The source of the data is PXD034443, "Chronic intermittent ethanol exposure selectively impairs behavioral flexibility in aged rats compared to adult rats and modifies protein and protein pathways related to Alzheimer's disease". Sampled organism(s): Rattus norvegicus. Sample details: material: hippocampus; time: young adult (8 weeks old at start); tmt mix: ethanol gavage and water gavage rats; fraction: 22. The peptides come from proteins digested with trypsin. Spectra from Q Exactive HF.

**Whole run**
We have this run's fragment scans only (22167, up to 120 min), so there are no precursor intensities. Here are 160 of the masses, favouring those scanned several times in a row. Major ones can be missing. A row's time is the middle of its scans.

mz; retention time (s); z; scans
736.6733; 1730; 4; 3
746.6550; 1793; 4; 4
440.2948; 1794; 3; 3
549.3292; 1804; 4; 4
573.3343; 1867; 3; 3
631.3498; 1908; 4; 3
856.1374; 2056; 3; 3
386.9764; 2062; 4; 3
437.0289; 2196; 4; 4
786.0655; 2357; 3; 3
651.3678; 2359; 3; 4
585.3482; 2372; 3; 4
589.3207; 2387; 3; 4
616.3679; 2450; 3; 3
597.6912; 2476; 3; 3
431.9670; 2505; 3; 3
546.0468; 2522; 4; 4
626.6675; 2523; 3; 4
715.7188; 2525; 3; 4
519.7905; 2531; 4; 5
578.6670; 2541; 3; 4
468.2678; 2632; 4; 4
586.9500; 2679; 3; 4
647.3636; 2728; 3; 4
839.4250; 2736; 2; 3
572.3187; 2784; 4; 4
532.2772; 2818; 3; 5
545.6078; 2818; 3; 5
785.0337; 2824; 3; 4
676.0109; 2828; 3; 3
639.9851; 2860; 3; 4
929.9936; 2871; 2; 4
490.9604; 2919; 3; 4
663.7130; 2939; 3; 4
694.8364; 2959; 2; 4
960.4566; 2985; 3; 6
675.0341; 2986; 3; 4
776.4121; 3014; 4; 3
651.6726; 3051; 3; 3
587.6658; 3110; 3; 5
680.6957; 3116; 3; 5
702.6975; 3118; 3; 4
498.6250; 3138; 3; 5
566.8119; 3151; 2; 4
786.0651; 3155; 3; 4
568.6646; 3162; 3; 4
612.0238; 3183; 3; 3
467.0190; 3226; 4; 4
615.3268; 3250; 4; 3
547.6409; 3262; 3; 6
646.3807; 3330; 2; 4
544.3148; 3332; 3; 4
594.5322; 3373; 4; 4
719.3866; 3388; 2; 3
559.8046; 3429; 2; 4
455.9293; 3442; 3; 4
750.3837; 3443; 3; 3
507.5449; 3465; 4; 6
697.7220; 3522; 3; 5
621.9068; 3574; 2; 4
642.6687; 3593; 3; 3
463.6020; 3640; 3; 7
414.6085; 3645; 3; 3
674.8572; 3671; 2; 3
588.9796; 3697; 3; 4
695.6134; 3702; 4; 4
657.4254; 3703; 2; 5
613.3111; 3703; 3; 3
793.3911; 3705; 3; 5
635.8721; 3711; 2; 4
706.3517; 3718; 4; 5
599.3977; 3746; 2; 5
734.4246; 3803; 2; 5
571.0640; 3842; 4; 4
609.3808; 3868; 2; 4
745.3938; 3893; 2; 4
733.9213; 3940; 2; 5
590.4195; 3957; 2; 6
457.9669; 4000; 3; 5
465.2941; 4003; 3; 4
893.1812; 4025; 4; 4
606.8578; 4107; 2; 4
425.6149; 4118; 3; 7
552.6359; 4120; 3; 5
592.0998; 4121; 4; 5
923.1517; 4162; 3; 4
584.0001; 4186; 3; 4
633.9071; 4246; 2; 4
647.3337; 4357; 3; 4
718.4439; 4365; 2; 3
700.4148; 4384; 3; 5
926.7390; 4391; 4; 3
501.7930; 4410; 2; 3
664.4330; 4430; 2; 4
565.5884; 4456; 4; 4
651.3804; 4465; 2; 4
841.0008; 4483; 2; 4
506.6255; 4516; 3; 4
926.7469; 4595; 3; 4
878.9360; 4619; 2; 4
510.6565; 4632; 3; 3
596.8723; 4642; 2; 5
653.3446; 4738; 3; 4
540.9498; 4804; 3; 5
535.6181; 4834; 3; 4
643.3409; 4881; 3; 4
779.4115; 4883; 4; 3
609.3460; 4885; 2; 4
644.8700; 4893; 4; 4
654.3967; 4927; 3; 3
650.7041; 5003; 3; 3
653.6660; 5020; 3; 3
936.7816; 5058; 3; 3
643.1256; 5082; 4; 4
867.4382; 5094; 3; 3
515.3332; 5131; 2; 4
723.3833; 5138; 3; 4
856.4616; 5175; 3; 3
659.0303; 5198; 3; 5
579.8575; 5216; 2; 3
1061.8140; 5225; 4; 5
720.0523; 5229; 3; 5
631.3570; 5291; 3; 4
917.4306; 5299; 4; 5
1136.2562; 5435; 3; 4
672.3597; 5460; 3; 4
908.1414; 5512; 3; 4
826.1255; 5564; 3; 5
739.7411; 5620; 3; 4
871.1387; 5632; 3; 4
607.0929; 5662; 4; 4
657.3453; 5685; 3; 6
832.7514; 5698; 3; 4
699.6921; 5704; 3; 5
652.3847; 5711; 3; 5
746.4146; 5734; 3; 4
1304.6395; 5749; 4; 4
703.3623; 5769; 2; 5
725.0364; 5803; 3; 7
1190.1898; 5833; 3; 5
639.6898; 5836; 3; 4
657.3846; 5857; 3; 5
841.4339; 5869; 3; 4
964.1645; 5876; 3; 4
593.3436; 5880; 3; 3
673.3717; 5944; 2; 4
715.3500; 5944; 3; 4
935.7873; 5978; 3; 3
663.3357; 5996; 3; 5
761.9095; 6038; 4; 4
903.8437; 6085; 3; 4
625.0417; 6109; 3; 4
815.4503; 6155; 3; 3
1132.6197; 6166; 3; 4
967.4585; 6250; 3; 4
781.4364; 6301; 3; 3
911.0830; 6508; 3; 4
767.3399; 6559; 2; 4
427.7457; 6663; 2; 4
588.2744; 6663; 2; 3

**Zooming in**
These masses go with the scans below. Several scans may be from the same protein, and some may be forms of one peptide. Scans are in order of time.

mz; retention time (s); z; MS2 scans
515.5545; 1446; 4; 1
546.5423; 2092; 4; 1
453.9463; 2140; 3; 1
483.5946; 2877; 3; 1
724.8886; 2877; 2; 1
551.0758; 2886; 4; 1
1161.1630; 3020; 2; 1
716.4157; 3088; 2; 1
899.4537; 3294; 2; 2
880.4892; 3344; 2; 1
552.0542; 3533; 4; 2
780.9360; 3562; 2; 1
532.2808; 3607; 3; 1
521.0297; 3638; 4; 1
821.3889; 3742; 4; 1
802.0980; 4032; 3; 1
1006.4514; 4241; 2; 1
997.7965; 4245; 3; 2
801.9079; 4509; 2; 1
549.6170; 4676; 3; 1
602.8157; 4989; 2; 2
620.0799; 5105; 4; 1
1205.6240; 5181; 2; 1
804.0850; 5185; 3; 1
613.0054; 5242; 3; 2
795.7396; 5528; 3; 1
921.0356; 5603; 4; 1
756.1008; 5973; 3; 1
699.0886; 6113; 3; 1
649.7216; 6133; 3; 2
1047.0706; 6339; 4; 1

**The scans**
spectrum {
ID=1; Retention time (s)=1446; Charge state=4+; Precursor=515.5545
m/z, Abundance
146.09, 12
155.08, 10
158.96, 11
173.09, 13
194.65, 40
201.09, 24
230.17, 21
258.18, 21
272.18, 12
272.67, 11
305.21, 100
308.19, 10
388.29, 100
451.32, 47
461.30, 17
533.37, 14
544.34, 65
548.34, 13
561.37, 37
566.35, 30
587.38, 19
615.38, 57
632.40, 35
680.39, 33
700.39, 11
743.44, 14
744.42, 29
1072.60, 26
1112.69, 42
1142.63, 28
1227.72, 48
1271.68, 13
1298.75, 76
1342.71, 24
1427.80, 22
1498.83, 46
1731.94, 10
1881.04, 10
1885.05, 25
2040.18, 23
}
Leading candidate: QK[+304.2071]AEADK[+304.2071]NDK[+304.2071]
Posterior probability: 99%
Source protein: Heat shock protein HSP 90-alpha (Hsp90aa1, P82995) (or a close relative)
Annotated peaks: {"451.32": "y1+", "566.35": "y2+", "680.39": "y3+", "1112.69": "y4+", "1227.72": "y5+", "1298.75": "y6+", "1427.80": "y7+", "1498.83": "y8+", "561.37": "b2+", "632.40": "b3+", "548.34": "y2-H2O+", "544.34": "b2-NH3+", "272.18": "b2-H2O++", "272.67": "b2-NH3++", "615.38": "b3-NH3+", "308.19": "b3-NH3++", "743.44": "b4-H2O+", "744.42": "b4-NH3+", "533.37": "a2+", "173.09": "internal AE-CO", "201.09": "internal AE", "305.21": "whole tag"}

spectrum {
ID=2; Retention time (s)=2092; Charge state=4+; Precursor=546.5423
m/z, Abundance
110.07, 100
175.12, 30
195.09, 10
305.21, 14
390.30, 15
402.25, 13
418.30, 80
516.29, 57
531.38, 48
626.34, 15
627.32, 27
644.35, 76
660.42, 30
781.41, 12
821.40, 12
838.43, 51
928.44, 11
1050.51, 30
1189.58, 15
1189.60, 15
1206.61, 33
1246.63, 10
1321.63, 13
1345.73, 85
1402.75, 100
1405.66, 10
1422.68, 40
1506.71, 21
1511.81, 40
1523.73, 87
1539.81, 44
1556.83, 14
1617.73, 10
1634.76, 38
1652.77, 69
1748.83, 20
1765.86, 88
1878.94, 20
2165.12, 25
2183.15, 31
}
Leading candidate: [+304.2071]-LLETTDRPDGHQNNLR
Posterior probability: 99%
Source protein: Importin subunit beta-1 (Kpnb1, P52296)
Annotated peaks: {"175.12": "y1+", "402.25": "y3+", "516.29": "y4+", "644.35": "y5+", "781.41": "y6+", "838.43": "y7+", "1050.51": "y9+", "1206.61": "y10+", "1321.63": "y11+", "1422.68": "y12+", "1523.73": "y13+", "1652.77": "y14+", "1765.86": "y15+", "418.30": "b1+", "531.38": "b2+", "660.42": "b3+", "1345.73": "b9+", "1402.75": "b10+", "1539.81": "b11+", "627.32": "y5-NH3+", "821.40": "y7-NH3+", "1189.58": "y10-NH3+", "1405.66": "y12-NH3+", "1506.71": "y13-NH3+", "1634.76": "y14-H2O+", "1748.83": "y15-NH3+", "1878.94": "b14-NH3+", "390.30": "a1+", "1511.81": "a11+", "2183.15": "p+", "195.09": "internal GH", "110.07": "immonium H", "305.21": "whole tag"}

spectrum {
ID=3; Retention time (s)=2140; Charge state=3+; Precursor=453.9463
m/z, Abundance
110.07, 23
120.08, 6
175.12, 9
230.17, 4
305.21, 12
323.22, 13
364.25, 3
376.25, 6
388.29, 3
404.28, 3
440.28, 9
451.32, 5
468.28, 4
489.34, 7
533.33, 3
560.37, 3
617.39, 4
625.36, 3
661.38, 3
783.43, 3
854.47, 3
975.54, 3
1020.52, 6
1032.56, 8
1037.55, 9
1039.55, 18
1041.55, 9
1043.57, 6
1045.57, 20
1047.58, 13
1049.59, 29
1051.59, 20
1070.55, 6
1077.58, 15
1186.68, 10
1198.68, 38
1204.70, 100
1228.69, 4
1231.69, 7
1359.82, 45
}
Leading candidate: unidentified

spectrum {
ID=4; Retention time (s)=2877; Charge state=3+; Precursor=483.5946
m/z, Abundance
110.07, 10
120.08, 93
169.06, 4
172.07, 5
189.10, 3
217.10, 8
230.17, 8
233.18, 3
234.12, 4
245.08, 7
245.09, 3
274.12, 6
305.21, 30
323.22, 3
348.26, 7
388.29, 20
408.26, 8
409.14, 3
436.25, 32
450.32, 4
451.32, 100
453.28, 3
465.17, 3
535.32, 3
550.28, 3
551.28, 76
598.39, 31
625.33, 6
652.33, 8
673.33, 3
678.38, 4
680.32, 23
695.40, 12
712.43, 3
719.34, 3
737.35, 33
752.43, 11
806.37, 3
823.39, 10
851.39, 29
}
Leading candidate: [+304.2071]-MDEGNFK[+304.2071]
Posterior probability: 99%
Source protein: Neural cell adhesion molecule 1 (Ncam1, A0A8I6ACD2)
Annotated peaks: {"451.32": "y1+", "598.39": "y2+", "712.43": "y3+", "436.25": "b1+", "551.28": "b2+", "680.32": "b3+", "737.35": "b4+", "851.39": "b5+", "695.40": "y3-NH3+", "752.43": "y4-NH3+", "719.34": "b4-H2O+", "408.26": "a1+", "652.33": "a3+", "823.39": "a5+", "172.07": "internal GN", "245.08": "internal DE", "120.08": "immonium F", "305.21": "whole tag"}

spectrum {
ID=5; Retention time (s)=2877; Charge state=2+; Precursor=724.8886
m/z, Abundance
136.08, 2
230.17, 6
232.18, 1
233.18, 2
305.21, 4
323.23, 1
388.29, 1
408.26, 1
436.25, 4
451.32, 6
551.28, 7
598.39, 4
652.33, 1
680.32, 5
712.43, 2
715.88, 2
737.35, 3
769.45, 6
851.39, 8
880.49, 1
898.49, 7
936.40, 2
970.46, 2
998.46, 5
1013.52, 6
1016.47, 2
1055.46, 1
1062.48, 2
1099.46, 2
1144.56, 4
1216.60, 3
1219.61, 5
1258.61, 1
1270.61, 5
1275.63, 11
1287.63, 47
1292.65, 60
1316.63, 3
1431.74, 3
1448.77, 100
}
Same neutral mass as scan 4, in a different charge state and at about the same time. Shared peaks include scan 4's b1+, b2+, b3+, b4+, b5+, y1+, y2+ and y3+.
Leading candidate: [+304.2071]-MDEGNFK[+304.2071]
Posterior probability: 99%
Source protein: Neural cell adhesion molecule 1 (Ncam1, A0A8I6ACD2)
Annotated peaks: {"451.32": "y1+", "598.39": "y2+", "712.43": "y3+", "769.45": "y4+", "898.49": "y5+", "1013.52": "y6+", "436.25": "b1+", "551.28": "b2+", "680.32": "b3+", "737.35": "b4+", "851.39": "b5+", "998.46": "b6+", "880.49": "y5-H2O+", "408.26": "a1+", "652.33": "a3+", "970.46": "a6+", "715.88": "p-H2O++", "1448.77": "p+", "305.21": "whole tag"}

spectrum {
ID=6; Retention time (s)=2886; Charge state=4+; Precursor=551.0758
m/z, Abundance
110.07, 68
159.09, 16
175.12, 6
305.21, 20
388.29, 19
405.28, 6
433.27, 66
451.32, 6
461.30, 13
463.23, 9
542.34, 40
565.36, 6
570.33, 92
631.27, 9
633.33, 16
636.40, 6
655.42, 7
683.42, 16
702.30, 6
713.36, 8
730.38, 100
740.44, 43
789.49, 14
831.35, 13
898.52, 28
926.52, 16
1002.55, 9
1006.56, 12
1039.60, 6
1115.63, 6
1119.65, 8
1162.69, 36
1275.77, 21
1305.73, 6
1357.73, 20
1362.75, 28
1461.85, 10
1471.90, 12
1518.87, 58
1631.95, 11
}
Leading candidate: [+304.2071]-QHLGWIK[+304.2071]PGLGSGSR
Posterior probability: 99%
Source protein: Microsomal glutathione S-transferase 3 (Mgst3, D4ADS4)
Annotated peaks: {"175.12": "y1+", "463.23": "y5+", "633.33": "y7+", "730.38": "y8+", "1162.69": "y9+", "1275.77": "y10+", "1461.85": "y11+", "1518.87": "y12+", "1631.95": "y13+", "433.27": "b1+", "570.33": "b2+", "683.42": "b3+", "740.44": "b4+", "926.52": "b5+", "1039.60": "b6+", "1471.90": "b7+", "713.36": "y8-NH3+", "405.28": "a1+", "542.34": "a2+", "655.42": "a3+", "898.52": "a5+", "789.49": "internal GWIK[+304.2071]", "110.07": "immonium H", "159.09": "immonium W", "305.21": "whole tag"}

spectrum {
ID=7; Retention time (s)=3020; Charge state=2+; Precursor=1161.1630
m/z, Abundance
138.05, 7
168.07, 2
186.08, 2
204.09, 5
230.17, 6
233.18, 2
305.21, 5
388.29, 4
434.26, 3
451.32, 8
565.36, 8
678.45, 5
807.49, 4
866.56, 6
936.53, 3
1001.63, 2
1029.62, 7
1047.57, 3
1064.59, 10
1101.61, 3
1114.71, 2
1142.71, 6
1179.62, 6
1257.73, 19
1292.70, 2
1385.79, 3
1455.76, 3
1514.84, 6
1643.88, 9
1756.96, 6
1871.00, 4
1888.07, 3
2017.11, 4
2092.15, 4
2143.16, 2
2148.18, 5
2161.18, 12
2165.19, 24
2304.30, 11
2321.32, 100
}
Leading candidate: [+304.2071]-EK[+304.2071]YIDQEELNK[+304.2071]
Posterior probability: 99%
Source protein: Heat shock protein HSP 90-alpha (Hsp90aa1, P82995) (or a close relative)
Annotated peaks: {"451.32": "y1+", "565.36": "y2+", "678.45": "y3+", "807.49": "y4+", "936.53": "y5+", "1064.59": "y6+", "1179.62": "y7+", "1292.70": "y8+", "1455.76": "y9+", "1888.07": "y10+", "434.26": "b1+", "866.56": "b2+", "1029.62": "b3+", "1142.71": "b4+", "1257.73": "b5+", "1385.79": "b6+", "1514.84": "b7+", "1643.88": "b8+", "1756.96": "b9+", "1871.00": "b10+", "1047.57": "y6-NH3+", "1001.63": "a3+", "1114.71": "a4+", "2321.32": "p+", "305.21": "whole tag"}

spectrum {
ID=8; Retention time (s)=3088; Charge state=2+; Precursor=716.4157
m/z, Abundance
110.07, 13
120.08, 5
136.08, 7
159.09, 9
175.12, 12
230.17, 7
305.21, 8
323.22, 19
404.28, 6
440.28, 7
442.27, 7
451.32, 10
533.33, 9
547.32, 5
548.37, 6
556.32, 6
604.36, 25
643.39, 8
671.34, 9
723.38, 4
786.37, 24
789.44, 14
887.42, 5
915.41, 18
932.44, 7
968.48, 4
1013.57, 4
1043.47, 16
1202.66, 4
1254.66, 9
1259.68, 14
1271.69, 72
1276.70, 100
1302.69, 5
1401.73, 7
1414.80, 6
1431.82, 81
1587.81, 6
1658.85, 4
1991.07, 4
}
Leading candidate: [+304.2071]-NQLEIQNLR
Posterior probability: 90%
Source protein: Pyruvate dehydrogenase phosphatase regulatory subunit, mitochondrial (Pdpr, A0A8I5ZQQ3)
Annotated peaks: {"175.12": "y1+", "643.39": "y5+", "1013.57": "y8+", "547.32": "b2+", "789.44": "b4+", "1431.82": "p+", "305.21": "whole tag"}

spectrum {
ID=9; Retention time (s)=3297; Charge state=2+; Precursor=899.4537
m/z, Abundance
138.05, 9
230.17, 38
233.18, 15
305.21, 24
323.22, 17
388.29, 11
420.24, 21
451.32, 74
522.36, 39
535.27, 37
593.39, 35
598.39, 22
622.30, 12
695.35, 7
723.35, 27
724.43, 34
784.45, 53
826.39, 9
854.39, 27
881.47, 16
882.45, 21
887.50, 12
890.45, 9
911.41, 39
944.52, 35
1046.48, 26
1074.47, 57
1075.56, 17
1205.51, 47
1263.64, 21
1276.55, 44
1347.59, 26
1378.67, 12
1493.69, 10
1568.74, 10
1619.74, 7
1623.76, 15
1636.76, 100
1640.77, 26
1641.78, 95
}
Leading candidate: [+304.2071]-DN[+0.9840]STMGYMAAK[+304.2071]
Posterior probability: 99%
Source protein: Heat shock protein HSP 90-alpha (Hsp90aa1, P82995)
Annotated peaks: {"451.32": "y1+", "522.36": "y2+", "593.39": "y3+", "724.43": "y4+", "887.50": "y5+", "944.52": "y6+", "1075.56": "y7+", "1263.64": "y9+", "1378.67": "y10+", "420.24": "b1+", "535.27": "b2+", "622.30": "b3+", "723.35": "b4+", "854.39": "b5+", "911.41": "b6+", "1074.47": "b7+", "1205.51": "b8+", "1276.55": "b9+", "1347.59": "b10+", "695.35": "a4+", "826.39": "a5+", "1046.48": "a7+", "890.45": "p-H2O++", "305.21": "whole tag"}

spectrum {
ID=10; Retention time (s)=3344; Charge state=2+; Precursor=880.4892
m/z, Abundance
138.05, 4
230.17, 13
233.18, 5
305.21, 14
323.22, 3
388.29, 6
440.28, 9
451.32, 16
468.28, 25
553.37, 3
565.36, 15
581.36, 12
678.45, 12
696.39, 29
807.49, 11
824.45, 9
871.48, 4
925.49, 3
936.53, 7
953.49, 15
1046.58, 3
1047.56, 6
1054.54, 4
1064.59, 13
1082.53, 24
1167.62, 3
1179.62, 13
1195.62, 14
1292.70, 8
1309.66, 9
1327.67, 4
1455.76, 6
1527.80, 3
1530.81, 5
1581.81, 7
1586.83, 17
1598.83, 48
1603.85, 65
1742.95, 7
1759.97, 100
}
Compared with scan 7, this peptide measures about 561.35 Da lighter. The peaks in common include scan 7's y1+, y2+, y3+, y4+, y5+, y6+, y7+ and y8+. Moved by the same mass: scan 7's b3+ to 468.28 (b1+ here), b4+ to 581.36 (b2+ here), b5+ to 696.39 (b3+ here), b6+ to 824.45 (b4+ here), b7+ to 953.49 (b5+ here).
Leading candidate: [+304.2071]-YIDQEELNK[+304.2071]
Posterior probability: 99%
Source protein: Heat shock protein HSP 90-alpha (Hsp90aa1, P82995) (or a close relative)
Annotated peaks: {"451.32": "y1+", "565.36": "y2+", "678.45": "y3+", "807.49": "y4+", "936.53": "y5+", "1064.59": "y6+", "1179.62": "y7+", "1292.70": "y8+", "468.28": "b1+", "581.36": "b2+", "696.39": "b3+", "824.45": "b4+", "953.49": "b5+", "1082.53": "b6+", "1195.62": "b7+", "1309.66": "b8+", "1046.58": "y6-H2O+", "1047.56": "y6-NH3+", "440.28": "a1+", "553.37": "a2+", "925.49": "a5+", "1054.54": "a6+", "1167.62": "a7+", "871.48": "p-H2O++", "1759.97": "p+", "305.21": "whole tag"}

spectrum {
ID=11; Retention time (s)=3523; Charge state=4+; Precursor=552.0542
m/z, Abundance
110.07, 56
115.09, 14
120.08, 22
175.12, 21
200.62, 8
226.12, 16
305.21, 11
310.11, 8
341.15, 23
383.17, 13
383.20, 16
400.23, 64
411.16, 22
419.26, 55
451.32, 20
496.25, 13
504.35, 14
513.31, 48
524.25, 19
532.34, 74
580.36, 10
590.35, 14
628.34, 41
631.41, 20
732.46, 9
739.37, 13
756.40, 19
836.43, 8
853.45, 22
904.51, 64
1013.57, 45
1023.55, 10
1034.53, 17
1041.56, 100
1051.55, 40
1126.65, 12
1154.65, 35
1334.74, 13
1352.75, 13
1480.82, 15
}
Leading candidate: [+304.2071]-NLVTGDHIPTPQDLPQR
Posterior probability: 99%
Source protein: Alpha-endosulfine (Ensa, P60841)
Annotated peaks: {"175.12": "y1+", "400.23": "y3+", "200.62": "y3++", "513.31": "y4+", "628.34": "y5+", "756.40": "y6+", "853.45": "y7+", "1051.55": "y9+", "419.26": "b1+", "532.34": "b2+", "631.41": "b3+", "732.46": "b4+", "904.51": "b6+", "1041.56": "b7+", "1154.65": "b8+", "1352.75": "b10+", "383.20": "y3-NH3+", "739.37": "y6-NH3+", "836.43": "y7-NH3+", "1034.53": "y9-NH3+", "1023.55": "b7-H2O+", "1334.74": "b10-H2O+", "504.35": "a2+", "1013.57": "a7+", "1126.65": "a8+", "226.12": "internal PQ", "310.11": "internal GDH", "341.15": "internal PQD", "411.16": "internal TGDH", "110.07": "immonium H", "305.21": "whole tag"}

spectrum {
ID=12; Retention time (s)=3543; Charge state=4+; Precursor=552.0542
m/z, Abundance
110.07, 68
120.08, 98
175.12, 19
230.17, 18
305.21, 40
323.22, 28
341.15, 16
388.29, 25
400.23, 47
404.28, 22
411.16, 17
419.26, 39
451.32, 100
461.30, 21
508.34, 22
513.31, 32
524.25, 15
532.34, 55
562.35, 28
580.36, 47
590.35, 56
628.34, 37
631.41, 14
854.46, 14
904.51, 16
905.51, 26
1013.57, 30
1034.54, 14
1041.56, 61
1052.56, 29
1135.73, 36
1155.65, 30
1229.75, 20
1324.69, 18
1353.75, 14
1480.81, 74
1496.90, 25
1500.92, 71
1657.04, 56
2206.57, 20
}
The same precursor as scan 11 and at about the same time. Shared peaks include that scan's b2+, b3+, b6+, b7+, y1+, y3+, y4+ and y5+.
Leading candidate: [+304.2071]-NLVTGDHIPTPQDLPQR
Posterior probability: 99%
Source protein: Alpha-endosulfine (Ensa, P60841)
Annotated peaks: {"175.12": "y1+", "400.23": "y3+", "513.31": "y4+", "628.34": "y5+", "419.26": "b1+", "532.34": "b2+", "631.41": "b3+", "904.51": "b6+", "1041.56": "b7+", "1034.54": "y9-NH3+", "1013.57": "a7+", "341.15": "internal PQD", "411.16": "internal TGDH", "110.07": "immonium H", "305.21": "whole tag"}

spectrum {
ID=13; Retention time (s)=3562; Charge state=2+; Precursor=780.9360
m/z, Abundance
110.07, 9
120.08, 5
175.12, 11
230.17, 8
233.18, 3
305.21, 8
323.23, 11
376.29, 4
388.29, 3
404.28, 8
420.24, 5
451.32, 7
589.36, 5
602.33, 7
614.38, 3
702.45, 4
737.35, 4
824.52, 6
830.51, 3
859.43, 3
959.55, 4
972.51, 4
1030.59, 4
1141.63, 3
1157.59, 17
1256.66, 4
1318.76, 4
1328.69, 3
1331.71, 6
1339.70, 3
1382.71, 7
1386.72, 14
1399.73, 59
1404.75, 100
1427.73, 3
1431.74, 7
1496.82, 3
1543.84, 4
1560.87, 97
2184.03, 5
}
Leading candidate: [+304.2071]-VGQLQEALNER
Posterior probability: 99%
Source protein: Leucine rich repeat containing 45 (Lrrc45, A0A0G2K878)
Annotated peaks: {"175.12": "y1+", "602.33": "y5+", "859.43": "y7+", "972.51": "y8+", "1157.59": "y10+", "404.28": "b1+", "589.36": "b3+", "702.45": "b4+", "830.51": "b5+", "959.55": "b6+", "1030.59": "b7+", "376.29": "a1+", "1560.87": "p+", "305.21": "whole tag"}

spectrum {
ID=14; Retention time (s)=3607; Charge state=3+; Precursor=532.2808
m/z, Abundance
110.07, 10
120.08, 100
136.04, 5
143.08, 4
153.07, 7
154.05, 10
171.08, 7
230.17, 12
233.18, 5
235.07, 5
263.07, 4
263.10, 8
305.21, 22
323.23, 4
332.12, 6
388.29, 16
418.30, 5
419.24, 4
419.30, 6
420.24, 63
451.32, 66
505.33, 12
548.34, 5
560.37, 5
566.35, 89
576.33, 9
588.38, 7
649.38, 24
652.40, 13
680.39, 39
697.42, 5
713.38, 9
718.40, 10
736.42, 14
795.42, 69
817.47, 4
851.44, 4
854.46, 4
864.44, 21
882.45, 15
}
Leading candidate: [+304.2071]-DLFDSM[+15.9949]DK[+304.2071]
Posterior probability: 99%
Source protein: Ubiquitin carboxyl-terminal hydrolase (Usp14, Q5U2N2)
Annotated peaks: {"451.32": "y1+", "566.35": "y2+", "713.38": "y3+", "420.24": "b1+", "680.39": "b3+", "795.42": "b4+", "882.45": "b5+", "548.34": "y2-H2O+", "649.38": "y3-CH4SO+", "736.42": "y4-CH4SO+", "851.44": "y5-CH4SO+", "864.44": "b5-H2O+", "505.33": "a2+", "652.40": "a3+", "854.46": "a5+", "235.07": "internal SM[+15.9949]", "263.07": "internal M[+15.9949]D", "263.10": "internal FD", "120.08": "immonium F", "305.21": "whole tag"}

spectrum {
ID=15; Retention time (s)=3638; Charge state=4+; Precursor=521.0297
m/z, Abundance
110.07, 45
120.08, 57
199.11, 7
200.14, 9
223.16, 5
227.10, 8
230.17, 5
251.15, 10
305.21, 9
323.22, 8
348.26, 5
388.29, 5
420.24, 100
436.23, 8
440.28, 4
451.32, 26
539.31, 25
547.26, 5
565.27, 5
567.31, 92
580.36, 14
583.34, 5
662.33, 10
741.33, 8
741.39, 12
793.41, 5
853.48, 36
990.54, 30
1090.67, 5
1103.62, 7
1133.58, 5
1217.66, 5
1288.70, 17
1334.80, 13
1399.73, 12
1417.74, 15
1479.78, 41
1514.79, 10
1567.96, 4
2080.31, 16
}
Leading candidate: [+304.2071]-DFPEANLHLC[+57.0215]EK[+304.2071]
Posterior probability: 99%
Source protein: Lipid droplet-associated hydrolase (Ldah, Q5HZX7)
Annotated peaks: {"451.32": "y1+", "580.36": "y2+", "853.48": "y4+", "990.54": "y5+", "1103.62": "y6+", "1217.66": "y7+", "1288.70": "y8+", "1417.74": "y9+", "1514.79": "y10+", "420.24": "b1+", "567.31": "b2+", "793.41": "b4+", "1399.73": "y9-H2O+", "539.31": "a2+", "199.11": "internal PE-CO", "223.16": "internal LH-CO", "227.10": "internal PE", "251.15": "internal LH", "436.23": "internal ANLH", "662.33": "internal PEANLH", "110.07": "immonium H", "120.08": "immonium F", "305.21": "whole tag"}

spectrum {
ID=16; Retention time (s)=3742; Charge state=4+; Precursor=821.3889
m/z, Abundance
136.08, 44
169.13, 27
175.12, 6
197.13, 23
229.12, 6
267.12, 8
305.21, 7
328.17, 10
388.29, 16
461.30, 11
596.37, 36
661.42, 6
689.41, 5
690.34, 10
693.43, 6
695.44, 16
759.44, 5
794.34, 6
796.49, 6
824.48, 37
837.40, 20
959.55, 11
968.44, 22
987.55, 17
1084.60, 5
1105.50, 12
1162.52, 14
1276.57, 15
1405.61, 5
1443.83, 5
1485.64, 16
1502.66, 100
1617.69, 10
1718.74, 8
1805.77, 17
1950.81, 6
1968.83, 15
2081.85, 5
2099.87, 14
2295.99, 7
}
Leading candidate: YK[+304.2071]VEYPVMYSTDPENGHMFNC[+57.0215]IQR
Posterior probability: 98%
Source protein: Microsomal glutathione S-transferase 3 (Mgst3, D4ADS4)
Annotated peaks: {"175.12": "y1+", "690.34": "y5+", "837.40": "y6+", "968.44": "y7+", "1105.50": "y8+", "1162.52": "y9+", "1276.57": "y10+", "1405.61": "y11+", "1502.66": "y12+", "1617.69": "y13+", "1718.74": "y14+", "1805.77": "y15+", "1968.83": "y16+", "2099.87": "y17+", "2295.99": "y19+", "596.37": "b2+", "695.44": "b3+", "824.48": "b4+", "987.55": "b5+", "1084.60": "b6+", "1485.64": "y12-NH3+", "1950.81": "y16-H2O+", "2081.85": "y17-H2O+", "796.49": "a4+", "959.55": "a5+", "169.13": "internal PV-CO", "197.13": "internal PV", "229.12": "internal VE", "328.17": "internal PVM", "661.42": "internal K[+304.2071]VE", "136.08": "immonium Y", "305.21": "whole tag"}

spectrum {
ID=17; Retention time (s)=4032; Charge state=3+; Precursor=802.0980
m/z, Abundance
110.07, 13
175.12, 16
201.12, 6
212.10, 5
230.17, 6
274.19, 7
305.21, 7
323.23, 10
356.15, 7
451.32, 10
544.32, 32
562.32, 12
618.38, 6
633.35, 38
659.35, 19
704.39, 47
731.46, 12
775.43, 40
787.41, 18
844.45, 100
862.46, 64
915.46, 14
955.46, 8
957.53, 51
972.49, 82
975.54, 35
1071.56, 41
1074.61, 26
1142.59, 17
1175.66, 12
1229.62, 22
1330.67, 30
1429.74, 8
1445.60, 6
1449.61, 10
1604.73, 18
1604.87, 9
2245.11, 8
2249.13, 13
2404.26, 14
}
Leading candidate: [+304.2071]-QEAAASLVTSAVGQQN[+0.9840]GNVVR
Posterior probability: 98%
Source protein: Host cell factor 1 (Hcfc1, D3ZN95)
Annotated peaks: {"175.12": "y1+", "274.19": "y2+", "544.32": "y5+", "659.35": "y6+", "787.41": "y7+", "915.46": "y8+", "972.49": "y9+", "1071.56": "y10+", "1142.59": "y11+", "1229.62": "y12+", "1330.67": "y13+", "1429.74": "y14+", "562.32": "b2+", "633.35": "b3+", "704.39": "b4+", "775.43": "b5+", "862.46": "b6+", "975.54": "b7+", "1074.61": "b8+", "1175.66": "b9+", "955.46": "y9-NH3+", "844.45": "b6-H2O+", "957.53": "b7-H2O+", "201.12": "internal SL", "305.21": "whole tag"}

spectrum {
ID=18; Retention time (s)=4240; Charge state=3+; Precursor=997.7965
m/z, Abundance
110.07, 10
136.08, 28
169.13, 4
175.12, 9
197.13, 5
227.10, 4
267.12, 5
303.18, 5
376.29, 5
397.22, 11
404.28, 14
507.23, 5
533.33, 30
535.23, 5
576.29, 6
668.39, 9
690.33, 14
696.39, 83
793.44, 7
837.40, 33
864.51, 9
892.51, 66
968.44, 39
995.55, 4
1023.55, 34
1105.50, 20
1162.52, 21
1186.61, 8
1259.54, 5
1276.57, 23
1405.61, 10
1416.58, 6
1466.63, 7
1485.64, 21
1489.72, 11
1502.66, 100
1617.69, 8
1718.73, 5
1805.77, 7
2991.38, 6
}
Against scan 16, this peptide measures about 291.16 Da lighter. The peaks in common include that scan's y8+, y9+, y10+, y11+, y12+, y13+, y14+ and y15+. Moved by the same mass: that scan's b3+ to 404.28 (b1+ here), b4+ to 533.33 (b2+ here), b5+ to 696.39 (b3+ here), b6+ to 793.44 (b4+ here).
Leading candidate: [+304.2071]-VEYPVMYSTDPENGHMFNC[+57.0215]IQR
Posterior probability: 99%
Source protein: Microsomal glutathione S-transferase 3 (Mgst3, D4ADS4)
Annotated peaks: {"175.12": "y1+", "303.18": "y2+", "576.29": "y4+", "690.33": "y5+", "837.40": "y6+", "968.44": "y7+", "1105.50": "y8+", "1162.52": "y9+", "1276.57": "y10+", "1405.61": "y11+", "1502.66": "y12+", "1617.69": "y13+", "1718.73": "y14+", "1805.77": "y15+", "404.28": "b1+", "533.33": "b2+", "696.39": "b3+", "793.44": "b4+", "892.51": "b5+", "1023.55": "b6+", "1186.61": "b7+", "1489.72": "b10+", "1259.54": "y10-NH3+", "1485.64": "y12-NH3+", "376.29": "a1+", "668.39": "a3+", "864.51": "a5+", "995.55": "a6+", "2991.38": "p+", "169.13": "internal PV-CO", "197.13": "internal PV", "227.10": "internal PE", "535.23": "internal PENGH", "110.07": "immonium H", "136.08": "immonium Y"}

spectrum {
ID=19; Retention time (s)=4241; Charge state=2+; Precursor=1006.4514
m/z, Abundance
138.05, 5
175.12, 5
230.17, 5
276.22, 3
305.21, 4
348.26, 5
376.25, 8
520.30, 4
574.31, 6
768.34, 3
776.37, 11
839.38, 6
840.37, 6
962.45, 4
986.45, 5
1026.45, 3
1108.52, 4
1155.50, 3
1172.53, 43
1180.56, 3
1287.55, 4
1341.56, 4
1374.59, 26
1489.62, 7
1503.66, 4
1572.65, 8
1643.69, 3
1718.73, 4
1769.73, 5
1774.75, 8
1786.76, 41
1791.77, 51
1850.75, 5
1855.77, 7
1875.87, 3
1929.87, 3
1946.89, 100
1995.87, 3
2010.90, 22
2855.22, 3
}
Leading candidate: [+304.2071]-AM[+15.9949]DSDWFAQNYMGR
Posterior probability: 99%
Source protein: Trifunctional enzyme subunit beta, mitochondrial (Hadhb, Q60587)
Annotated peaks: {"175.12": "y1+", "768.34": "y6+", "839.38": "y7+", "986.45": "y8+", "1172.53": "y9+", "1287.55": "y10+", "1374.59": "y11+", "1489.62": "y12+", "376.25": "b1+", "840.37": "b5+", "1026.45": "b6+", "1572.65": "y13-CH4SO+", "574.31": "b3-CH4SO+", "776.37": "b5-CH4SO+", "962.45": "b6-CH4SO+", "1155.50": "b7-H2O+", "1180.56": "b8-CH4SO+", "348.26": "a1+", "305.21": "whole tag"}

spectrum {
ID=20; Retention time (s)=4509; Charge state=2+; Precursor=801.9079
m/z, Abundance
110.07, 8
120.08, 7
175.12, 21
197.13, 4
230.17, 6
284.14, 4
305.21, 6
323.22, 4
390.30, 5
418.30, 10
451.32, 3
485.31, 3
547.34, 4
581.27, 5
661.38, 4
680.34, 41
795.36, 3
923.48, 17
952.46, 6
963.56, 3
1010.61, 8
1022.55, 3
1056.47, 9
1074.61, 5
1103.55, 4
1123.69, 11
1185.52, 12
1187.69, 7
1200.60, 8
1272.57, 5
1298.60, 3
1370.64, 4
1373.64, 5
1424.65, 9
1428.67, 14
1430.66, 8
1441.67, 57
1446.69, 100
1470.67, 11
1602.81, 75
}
Leading candidate: [+304.2071]-IENFDVSFGDR
Posterior probability: 99%
Source protein: ATP-binding cassette sub-family F member 3 (Abcf3, Q66H39)
Annotated peaks: {"175.12": "y1+", "581.27": "y5+", "680.34": "y6+", "795.36": "y7+", "1056.47": "y9+", "1185.52": "y10+", "418.30": "b1+", "547.34": "b2+", "661.38": "b3+", "923.48": "b5+", "1022.55": "b6+", "390.30": "a1+", "1602.81": "p+", "120.08": "immonium F", "305.21": "whole tag"}

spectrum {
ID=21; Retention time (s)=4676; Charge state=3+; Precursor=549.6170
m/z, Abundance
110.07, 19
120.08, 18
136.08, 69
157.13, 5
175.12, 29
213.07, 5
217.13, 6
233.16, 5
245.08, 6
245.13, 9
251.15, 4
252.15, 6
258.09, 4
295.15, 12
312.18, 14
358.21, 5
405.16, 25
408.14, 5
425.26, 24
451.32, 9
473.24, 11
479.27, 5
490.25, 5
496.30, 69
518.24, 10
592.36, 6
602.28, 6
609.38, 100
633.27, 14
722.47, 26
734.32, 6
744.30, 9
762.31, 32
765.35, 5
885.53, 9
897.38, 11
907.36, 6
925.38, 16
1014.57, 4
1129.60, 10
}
Leading candidate: C[+57.0215]PFIDEYILALHR
Posterior probability: 98%
Source protein: Calcium/calmodulin-dependent protein kinase kinase 1 (Camkk1, P97756)
Annotated peaks: {"175.12": "y1+", "312.18": "y2+", "425.26": "y3+", "496.30": "y4+", "609.38": "y5+", "722.47": "y6+", "885.53": "y7+", "1014.57": "y8+", "1129.60": "y9+", "258.09": "b2+", "405.16": "b3+", "518.24": "b4+", "633.27": "b5+", "762.31": "b6+", "925.38": "b7+", "295.15": "y2-NH3+", "479.27": "y4-NH3+", "592.36": "y5-NH3+", "744.30": "b6-H2O+", "907.36": "b7-H2O+", "490.25": "a4+", "734.32": "a6+", "897.38": "a7+", "217.13": "internal PF-CO", "245.08": "internal DE", "245.13": "internal PF", "251.15": "internal LH", "358.21": "internal PFI", "408.14": "internal DEY", "473.24": "internal PFID", "602.28": "internal PFIDE", "765.35": "internal PFIDEY", "110.07": "immonium H", "120.08": "immonium F", "136.08": "immonium Y"}

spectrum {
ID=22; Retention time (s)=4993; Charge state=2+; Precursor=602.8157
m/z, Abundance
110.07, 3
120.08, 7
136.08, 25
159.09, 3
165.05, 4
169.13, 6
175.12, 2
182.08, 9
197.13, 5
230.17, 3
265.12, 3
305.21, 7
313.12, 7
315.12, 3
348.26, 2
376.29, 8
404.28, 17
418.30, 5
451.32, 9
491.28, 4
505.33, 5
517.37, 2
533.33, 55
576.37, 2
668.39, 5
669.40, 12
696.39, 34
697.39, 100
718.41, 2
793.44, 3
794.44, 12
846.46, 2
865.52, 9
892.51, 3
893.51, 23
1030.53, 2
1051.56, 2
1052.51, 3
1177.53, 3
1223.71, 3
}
Compared with scan 18, this peptide measures about 1786.75 Da lighter. Recurring here: scan 18's b1+, b2+, b3+, b4+ and b5+.
Leading candidate: [+304.2071]-VEYPVMY
Posterior probability: 99%
Source protein: Microsomal glutathione S-transferase 3 (Mgst3, D4ADS4)
Annotated peaks: {"182.08": "y1+", "313.12": "y2+", "404.28": "b1+", "533.33": "b2+", "696.39": "b3+", "793.44": "b4+", "892.51": "b5+", "376.29": "a1+", "505.33": "a2+", "668.39": "a3+", "169.13": "internal PV-CO", "197.13": "internal PV", "136.08": "immonium Y", "305.21": "whole tag"}

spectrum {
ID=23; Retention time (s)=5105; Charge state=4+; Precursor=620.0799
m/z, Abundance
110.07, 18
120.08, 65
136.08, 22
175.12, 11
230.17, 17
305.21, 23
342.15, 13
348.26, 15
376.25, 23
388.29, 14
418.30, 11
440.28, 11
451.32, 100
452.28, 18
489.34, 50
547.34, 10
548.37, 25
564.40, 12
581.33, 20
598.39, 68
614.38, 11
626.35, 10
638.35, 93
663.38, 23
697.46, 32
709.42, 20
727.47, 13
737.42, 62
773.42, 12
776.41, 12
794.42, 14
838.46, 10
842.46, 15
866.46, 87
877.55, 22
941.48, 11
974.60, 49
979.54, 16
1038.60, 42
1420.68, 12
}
Leading candidate: [+304.2071]-FEGVELNTDEPPM[+15.9949]VFK[+304.2071] at M+1
Posterior probability: 90%
Source protein: Ubiquitin carboxyl-terminal hydrolase (Usp14, Q5U2N2)
Annotated peaks: {"451.32": "y1+", "598.39": "y2+", "697.46": "y3+", "1038.60": "y6+", "452.28": "b1+", "581.33": "b2+", "638.35": "b3+", "737.42": "b4+", "866.46": "b5+", "979.54": "b6+", "877.55": "y5-CH4SO+", "974.60": "y6-CH4SO+", "1420.68": "b10-H2O+", "709.42": "a4+", "838.46": "a5+", "342.15": "internal PPM[+15.9949]", "120.08": "immonium F", "305.21": "whole tag"}

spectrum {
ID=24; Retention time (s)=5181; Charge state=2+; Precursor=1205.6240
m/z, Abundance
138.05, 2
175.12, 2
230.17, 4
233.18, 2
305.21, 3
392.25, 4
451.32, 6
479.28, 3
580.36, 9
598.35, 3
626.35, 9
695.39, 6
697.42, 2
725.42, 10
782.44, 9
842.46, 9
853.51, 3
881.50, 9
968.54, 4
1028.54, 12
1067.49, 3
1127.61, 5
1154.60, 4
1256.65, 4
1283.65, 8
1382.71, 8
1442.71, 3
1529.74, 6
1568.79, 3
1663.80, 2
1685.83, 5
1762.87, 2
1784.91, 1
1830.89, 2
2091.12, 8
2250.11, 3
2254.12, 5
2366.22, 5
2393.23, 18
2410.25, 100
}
Leading candidate: [+304.2071]-SSFVGVSGEEVWFDEK[+304.2071]
Posterior probability: 99%
Source protein: Metabotropic glutamate receptor 1 (Grm1, P23385)
Annotated peaks: {"451.32": "y1+", "580.36": "y2+", "695.39": "y3+", "842.46": "y4+", "1028.54": "y5+", "1127.61": "y6+", "1256.65": "y7+", "1442.71": "y9+", "1529.74": "y10+", "1685.83": "y12+", "1784.91": "y13+", "392.25": "b1+", "479.28": "b2+", "626.35": "b3+", "725.42": "b4+", "782.44": "b5+", "881.50": "b6+", "968.54": "b7+", "1154.60": "b9+", "1283.65": "b10+", "1382.71": "b11+", "1568.79": "b12+", "1830.89": "b14+", "598.35": "a3+", "697.42": "a4+", "853.51": "a6+", "2410.25": "p+", "305.21": "whole tag"}

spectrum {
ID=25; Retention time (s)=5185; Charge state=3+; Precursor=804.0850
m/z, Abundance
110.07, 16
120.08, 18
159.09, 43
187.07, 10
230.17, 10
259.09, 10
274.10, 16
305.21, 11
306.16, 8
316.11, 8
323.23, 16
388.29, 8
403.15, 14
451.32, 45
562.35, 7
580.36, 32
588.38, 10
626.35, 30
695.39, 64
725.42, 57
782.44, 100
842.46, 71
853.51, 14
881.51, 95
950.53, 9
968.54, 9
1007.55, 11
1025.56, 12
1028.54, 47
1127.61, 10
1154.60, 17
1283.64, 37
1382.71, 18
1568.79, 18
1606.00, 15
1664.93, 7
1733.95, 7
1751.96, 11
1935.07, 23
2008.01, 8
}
Same neutral mass as scan 24, at another charge and at about the same time. Shared peaks include that scan's b11+, b12+, y1+, y2+, y3+, y4+, y5+ and y6+.
Leading candidate: [+304.2071]-SSFVGVSGEEVWFDEK[+304.2071]
Posterior probability: 99%
Source protein: Metabotropic glutamate receptor 1 (Grm1, P23385)
Annotated peaks: {"451.32": "y1+", "580.36": "y2+", "695.39": "y3+", "842.46": "y4+", "1028.54": "y5+", "1127.61": "y6+", "626.35": "b3+", "725.42": "b4+", "782.44": "b5+", "881.51": "b6+", "968.54": "b7+", "1025.56": "b8+", "1154.60": "b9+", "1283.64": "b10+", "1382.71": "b11+", "1568.79": "b12+", "562.35": "y2-H2O+", "950.53": "b7-H2O+", "1007.55": "b8-H2O+", "853.51": "a6+", "187.07": "internal GE", "259.09": "internal EE", "274.10": "internal SGE", "316.11": "internal GEE", "403.15": "internal SGEE", "120.08": "immonium F", "159.09": "immonium W", "305.21": "whole tag"}

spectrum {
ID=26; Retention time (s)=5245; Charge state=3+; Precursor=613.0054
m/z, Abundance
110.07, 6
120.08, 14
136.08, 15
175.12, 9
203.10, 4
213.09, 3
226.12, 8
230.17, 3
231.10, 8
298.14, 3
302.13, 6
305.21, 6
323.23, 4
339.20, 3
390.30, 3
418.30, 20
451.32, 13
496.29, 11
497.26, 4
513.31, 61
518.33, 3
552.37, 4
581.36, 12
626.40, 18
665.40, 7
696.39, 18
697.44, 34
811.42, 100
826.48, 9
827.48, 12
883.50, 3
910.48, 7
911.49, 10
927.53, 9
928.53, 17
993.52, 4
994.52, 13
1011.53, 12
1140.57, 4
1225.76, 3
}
Leading candidate: [+304.2071]-LYDDVTEALPQLR
Posterior probability: 99%
Source protein: Probable proline--tRNA ligase, mitochondrial (Pars2, Q5M7W7)
Annotated peaks: {"175.12": "y1+", "513.31": "y4+", "626.40": "y5+", "697.44": "y6+", "826.48": "y7+", "927.53": "y8+", "418.30": "b1+", "581.36": "b2+", "696.39": "b3+", "811.42": "b4+", "910.48": "b5+", "1011.53": "b6+", "1140.57": "b7+", "496.29": "y4-NH3+", "993.52": "b6-H2O+", "390.30": "a1+", "203.10": "internal TE-CO", "213.09": "internal TE-H2O", "226.12": "internal PQ", "231.10": "internal TE", "302.13": "internal TEA", "339.20": "internal LPQ", "136.08": "immonium Y", "305.21": "whole tag"}

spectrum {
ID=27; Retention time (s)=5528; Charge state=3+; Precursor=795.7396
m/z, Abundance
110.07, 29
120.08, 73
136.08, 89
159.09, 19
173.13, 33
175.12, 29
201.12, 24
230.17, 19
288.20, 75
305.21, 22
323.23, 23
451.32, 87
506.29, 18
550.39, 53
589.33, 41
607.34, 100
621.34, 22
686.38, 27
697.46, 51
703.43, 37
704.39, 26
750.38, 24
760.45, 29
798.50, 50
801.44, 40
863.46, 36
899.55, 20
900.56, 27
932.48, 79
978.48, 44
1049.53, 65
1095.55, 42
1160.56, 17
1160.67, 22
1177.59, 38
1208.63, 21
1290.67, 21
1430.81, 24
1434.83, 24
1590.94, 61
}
Leading candidate: [+304.2071]-SNTPPMYLQADIEAFDIR
Posterior probability: 99%
Source protein: N(6)-adenosine-methyltransferase non-catalytic subunit METTL14 (Mettl14, A6HVI9)
Annotated peaks: {"175.12": "y1+", "288.20": "y2+", "621.34": "y5+", "750.38": "y6+", "863.46": "y7+", "978.48": "y8+", "1049.53": "y9+", "1177.59": "y10+", "1290.67": "y11+", "506.29": "b2+", "607.34": "b3+", "704.39": "b4+", "801.44": "b5+", "932.48": "b6+", "1095.55": "b7+", "1208.63": "b8+", "1160.56": "y10-NH3+", "589.33": "b3-H2O+", "686.38": "b4-H2O+", "120.08": "immonium F", "136.08": "immonium Y", "305.21": "whole tag"}

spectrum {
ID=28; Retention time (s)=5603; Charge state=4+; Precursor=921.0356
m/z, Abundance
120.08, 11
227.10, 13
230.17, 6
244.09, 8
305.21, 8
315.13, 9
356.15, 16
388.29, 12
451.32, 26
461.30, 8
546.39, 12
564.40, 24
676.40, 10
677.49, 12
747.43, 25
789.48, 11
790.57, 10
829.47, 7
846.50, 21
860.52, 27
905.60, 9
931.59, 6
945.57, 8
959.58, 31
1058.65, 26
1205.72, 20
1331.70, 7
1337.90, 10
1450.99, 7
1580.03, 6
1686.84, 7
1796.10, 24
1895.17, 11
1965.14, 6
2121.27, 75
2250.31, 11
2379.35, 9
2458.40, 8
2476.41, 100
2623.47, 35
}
Leading candidate: IK[+304.2071]NEAVVFPEEPEVSEELK[+304.2071]DLILK[+304.2071]
Posterior probability: 99%
Source protein: Calcium/calmodulin-dependent protein kinase kinase 1 (Camkk1, P97756)
Annotated peaks: {"451.32": "y1+", "564.40": "y2+", "677.49": "y3+", "790.57": "y4+", "905.60": "y5+", "1337.90": "y6+", "1450.99": "y7+", "1580.03": "y8+", "1796.10": "y10+", "1895.17": "y11+", "2121.27": "y13+", "2250.31": "y14+", "2379.35": "y15+", "2476.41": "y16+", "2623.47": "y17+", "546.39": "b2+", "789.48": "b4+", "860.52": "b5+", "959.58": "b6+", "1058.65": "b7+", "1205.72": "b8+", "2458.40": "y16-H2O+", "931.59": "a6+", "227.10": "internal PE", "244.09": "internal NE", "315.13": "internal NEA", "356.15": "internal PEE", "676.40": "internal K[+304.2071]NE", "747.43": "internal K[+304.2071]NEA", "120.08": "immonium F", "305.21": "whole tag"}

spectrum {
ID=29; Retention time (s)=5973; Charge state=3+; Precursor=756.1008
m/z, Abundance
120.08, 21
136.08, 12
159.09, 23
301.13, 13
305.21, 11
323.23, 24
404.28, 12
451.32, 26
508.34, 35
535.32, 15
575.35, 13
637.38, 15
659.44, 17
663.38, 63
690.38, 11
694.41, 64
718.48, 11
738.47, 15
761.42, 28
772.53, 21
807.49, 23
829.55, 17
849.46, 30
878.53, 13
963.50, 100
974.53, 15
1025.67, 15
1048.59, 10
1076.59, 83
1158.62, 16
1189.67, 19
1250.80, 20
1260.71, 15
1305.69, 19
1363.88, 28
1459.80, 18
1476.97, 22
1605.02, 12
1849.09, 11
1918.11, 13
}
Leading candidate: [+304.2071]-VMQWNILAQALGEGK[+304.2071]
Posterior probability: 99%
Source protein: Nocturnin (Noct, Q9ET55)
Annotated peaks: {"451.32": "y1+", "508.34": "y2+", "637.38": "y3+", "694.41": "y4+", "807.49": "y5+", "878.53": "y6+", "404.28": "b1+", "535.32": "b2+", "663.38": "b3+", "849.46": "b4+", "963.50": "b5+", "1076.59": "b6+", "1189.67": "b7+", "1260.71": "b8+", "1459.80": "b10+", "1048.59": "a6+", "301.13": "internal WN", "159.09": "immonium W", "305.21": "whole tag"}

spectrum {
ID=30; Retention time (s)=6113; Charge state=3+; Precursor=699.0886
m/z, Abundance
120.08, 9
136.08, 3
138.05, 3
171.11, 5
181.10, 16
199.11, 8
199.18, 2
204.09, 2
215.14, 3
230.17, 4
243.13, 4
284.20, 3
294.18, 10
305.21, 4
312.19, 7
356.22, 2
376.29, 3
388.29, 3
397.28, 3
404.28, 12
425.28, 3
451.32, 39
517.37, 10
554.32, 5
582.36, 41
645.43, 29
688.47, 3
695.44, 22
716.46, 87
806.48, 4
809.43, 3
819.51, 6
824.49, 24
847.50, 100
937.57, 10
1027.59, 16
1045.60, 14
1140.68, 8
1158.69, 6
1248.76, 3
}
Leading candidate: [+304.2071]-VIQAMPTLIELMK[+304.2071]
Posterior probability: 99%
Source protein: Importin subunit beta-1 (Kpnb1, P52296)
Annotated peaks: {"451.32": "y1+", "582.36": "y2+", "695.44": "y3+", "824.49": "y4+", "937.57": "y5+", "1248.76": "y8+", "404.28": "b1+", "517.37": "b2+", "645.43": "b3+", "716.46": "b4+", "847.50": "b5+", "1045.60": "b7+", "1158.69": "b8+", "806.48": "y4-H2O+", "1027.59": "b7-H2O+", "1140.68": "b8-H2O+", "376.29": "a1+", "688.47": "a4+", "819.51": "a5+", "171.11": "internal PT-CO", "181.10": "internal PT-H2O", "199.11": "internal PT", "215.14": "internal TL", "243.13": "internal IE", "294.18": "internal PTL-H2O", "312.19": "internal PTL", "356.22": "internal LIE", "425.28": "internal PTLI", "554.32": "internal PTLIE", "305.21": "whole tag"}

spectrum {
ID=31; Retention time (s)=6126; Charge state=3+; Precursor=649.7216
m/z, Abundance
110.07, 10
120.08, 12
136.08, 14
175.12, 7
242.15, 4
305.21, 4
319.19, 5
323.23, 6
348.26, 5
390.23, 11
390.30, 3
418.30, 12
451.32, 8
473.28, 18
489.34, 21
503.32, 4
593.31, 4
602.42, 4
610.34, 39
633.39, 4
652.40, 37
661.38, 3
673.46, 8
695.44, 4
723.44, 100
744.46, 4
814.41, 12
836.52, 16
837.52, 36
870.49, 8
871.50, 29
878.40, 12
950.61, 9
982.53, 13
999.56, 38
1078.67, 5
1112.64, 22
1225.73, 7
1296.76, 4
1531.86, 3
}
Leading candidate: [+304.2071]-LAYAIIQFLHGQLR
Posterior probability: 99%
Source protein: Small glutamine-rich tetratricopeptide repeat-containing protein alpha (Sgta, O70593)
Annotated peaks: {"175.12": "y1+", "473.28": "y4+", "610.34": "y5+", "870.49": "y7+", "418.30": "b1+", "489.34": "b2+", "652.40": "b3+", "723.44": "b4+", "836.52": "b5+", "593.31": "y5-NH3+", "390.30": "a1+", "695.44": "a4+", "242.15": "internal IQ", "110.07": "immonium H", "120.08": "immonium F", "136.08": "immonium Y", "305.21": "whole tag"}

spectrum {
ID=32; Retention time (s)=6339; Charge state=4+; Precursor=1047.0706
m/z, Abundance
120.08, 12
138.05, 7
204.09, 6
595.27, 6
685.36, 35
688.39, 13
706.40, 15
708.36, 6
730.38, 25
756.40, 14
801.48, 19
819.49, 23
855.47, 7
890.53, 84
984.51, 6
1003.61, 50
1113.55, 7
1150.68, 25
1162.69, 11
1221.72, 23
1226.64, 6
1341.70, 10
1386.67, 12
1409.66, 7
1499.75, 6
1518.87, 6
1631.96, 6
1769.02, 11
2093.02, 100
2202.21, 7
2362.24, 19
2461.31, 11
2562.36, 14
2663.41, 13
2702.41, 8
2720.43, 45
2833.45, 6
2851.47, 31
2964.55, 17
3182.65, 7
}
Against scan 6, the neutral mass is about 1983.98 Da heavier. Shared peaks include that scan's y8+, y9+, y12+ and y13+.
Leading candidate: [+304.2071]-GAVSSLALFALMGTTVC[+57.0215]SAFQHLGWIK[+304.2071]PGLGSGSR
Posterior probability: 99%
Source protein: Microsomal glutathione S-transferase 3 (Mgst3, D4ADS4)
Annotated peaks: {"730.38": "y8+", "1162.69": "y9+", "1518.87": "y12+", "1631.96": "y13+", "1769.02": "y14+", "2202.21": "y18+", "2362.24": "y19+", "2461.31": "y20+", "2562.36": "y21+", "2663.41": "y22+", "2720.43": "y23+", "2851.47": "y24+", "2964.55": "y25+", "3182.65": "y27+", "706.40": "b5+", "819.49": "b6+", "890.53": "b7+", "1003.61": "b8+", "1150.68": "b9+", "1221.72": "b10+", "2702.41": "y23-H2O+", "2833.45": "y24-H2O+", "688.39": "b5-H2O+", "801.48": "b6-H2O+", "120.08": "immonium F"}

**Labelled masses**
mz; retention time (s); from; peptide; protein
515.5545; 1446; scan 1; QK[+304.2071]AEADK[+304.2071]NDK[+304.2071]; Hsp90aa1 (or a close relative)
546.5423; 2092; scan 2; [+304.2071]-LLETTDRPDGHQNNLR; Kpnb1
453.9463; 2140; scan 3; unknown; -
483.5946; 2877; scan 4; [+304.2071]-MDEGNFK[+304.2071]; Ncam1
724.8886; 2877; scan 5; [+304.2071]-MDEGNFK[+304.2071]; Ncam1
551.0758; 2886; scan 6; [+304.2071]-QHLGWIK[+304.2071]PGLGSGSR; Mgst3
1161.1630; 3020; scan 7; [+304.2071]-EK[+304.2071]YIDQEELNK[+304.2071]; Hsp90aa1 (or a close relative)
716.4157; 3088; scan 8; [+304.2071]-NQLEIQNLR; Pdpr
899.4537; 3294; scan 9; [+304.2071]-DN[+0.9840]STMGYMAAK[+304.2071]; Hsp90aa1
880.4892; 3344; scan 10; [+304.2071]-YIDQEELNK[+304.2071]; Hsp90aa1 (or a close relative)
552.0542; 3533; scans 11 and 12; [+304.2071]-NLVTGDHIPTPQDLPQR; Ensa
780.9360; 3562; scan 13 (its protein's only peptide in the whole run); [+304.2071]-VGQLQEALNER; Lrrc45 (rests on one peptide)
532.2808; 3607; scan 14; [+304.2071]-DLFDSM[+15.9949]DK[+304.2071]; Usp14
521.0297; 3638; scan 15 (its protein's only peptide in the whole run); [+304.2071]-DFPEANLHLC[+57.0215]EK[+304.2071]; Ldah (rests on one peptide)
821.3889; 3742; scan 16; YK[+304.2071]VEYPVMYSTDPENGHMFNC[+57.0215]IQR; Mgst3
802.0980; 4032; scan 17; [+304.2071]-QEAAASLVTSAVGQQN[+0.9840]GNVVR; Hcfc1
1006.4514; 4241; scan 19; [+304.2071]-AM[+15.9949]DSDWFAQNYMGR; Hadhb
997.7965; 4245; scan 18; [+304.2071]-VEYPVMYSTDPENGHMFNC[+57.0215]IQR; Mgst3
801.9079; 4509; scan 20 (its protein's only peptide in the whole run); [+304.2071]-IENFDVSFGDR; Abcf3 (rests on one peptide)
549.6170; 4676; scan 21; C[+57.0215]PFIDEYILALHR; Camkk1
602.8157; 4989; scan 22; [+304.2071]-VEYPVMY; Mgst3
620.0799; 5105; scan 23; [+304.2071]-FEGVELNTDEPPM[+15.9949]VFK[+304.2071] at M+1; Usp14
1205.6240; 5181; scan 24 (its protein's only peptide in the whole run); [+304.2071]-SSFVGVSGEEVWFDEK[+304.2071]; Grm1 (rests on one peptide)
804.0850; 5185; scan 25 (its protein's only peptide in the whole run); [+304.2071]-SSFVGVSGEEVWFDEK[+304.2071]; Grm1 (rests on one peptide)
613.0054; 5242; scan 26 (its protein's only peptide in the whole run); [+304.2071]-LYDDVTEALPQLR; Pars2 (rests on one peptide)
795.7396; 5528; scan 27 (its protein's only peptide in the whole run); [+304.2071]-SNTPPMYLQADIEAFDIR; Mettl14 (rests on one peptide)
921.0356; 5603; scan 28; IK[+304.2071]NEAVVFPEEPEVSEELK[+304.2071]DLILK[+304.2071]; Camkk1
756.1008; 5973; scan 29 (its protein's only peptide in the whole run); [+304.2071]-VMQWNILAQALGEGK[+304.2071]; Noct (rests on one peptide)
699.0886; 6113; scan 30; [+304.2071]-VIQAMPTLIELMK[+304.2071]; Kpnb1
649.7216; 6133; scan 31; [+304.2071]-LAYAIIQFLHGQLR; Sgta
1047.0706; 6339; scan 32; [+304.2071]-GAVSSLALFALMGTTVC[+57.0215]SAFQHLGWIK[+304.2071]PGLGSGSR; Mgst3

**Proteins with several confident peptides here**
- Scans 1, 7, 9 and 10: 4 peptides of Heat shock protein HSP 90-alpha (Hsp90aa1, P82995). These scans cover residues 283-293, 622-632 and 649-658 of its 733 residues. 3 of the peptides could also come from a close relative.
- Scans 2 and 30: 2 peptides of Importin subunit beta-1 (Kpnb1, P52296). These scans cover residues 405-417 and 509-524 of its 875 residues.
- Scans 6, 16, 18, 22 and 32: 5 peptides of Microsomal glutathione S-transferase 3 (Mgst3, D4ADS4). These scans cover residues 105-128 and 184-218 of its 221 residues.
- Scans 14 and 23: 2 peptides of Ubiquitin carboxyl-terminal hydrolase (Usp14, Q5U2N2). These scans cover residues 15-30 and 158-165 of its 493 residues.
- Scans 21 and 28: 2 peptides of Calcium/calmodulin-dependent protein kinase kinase 1 (Camkk1, P97756). These scans cover residues 351-363 and 365-388 of its 505 residues.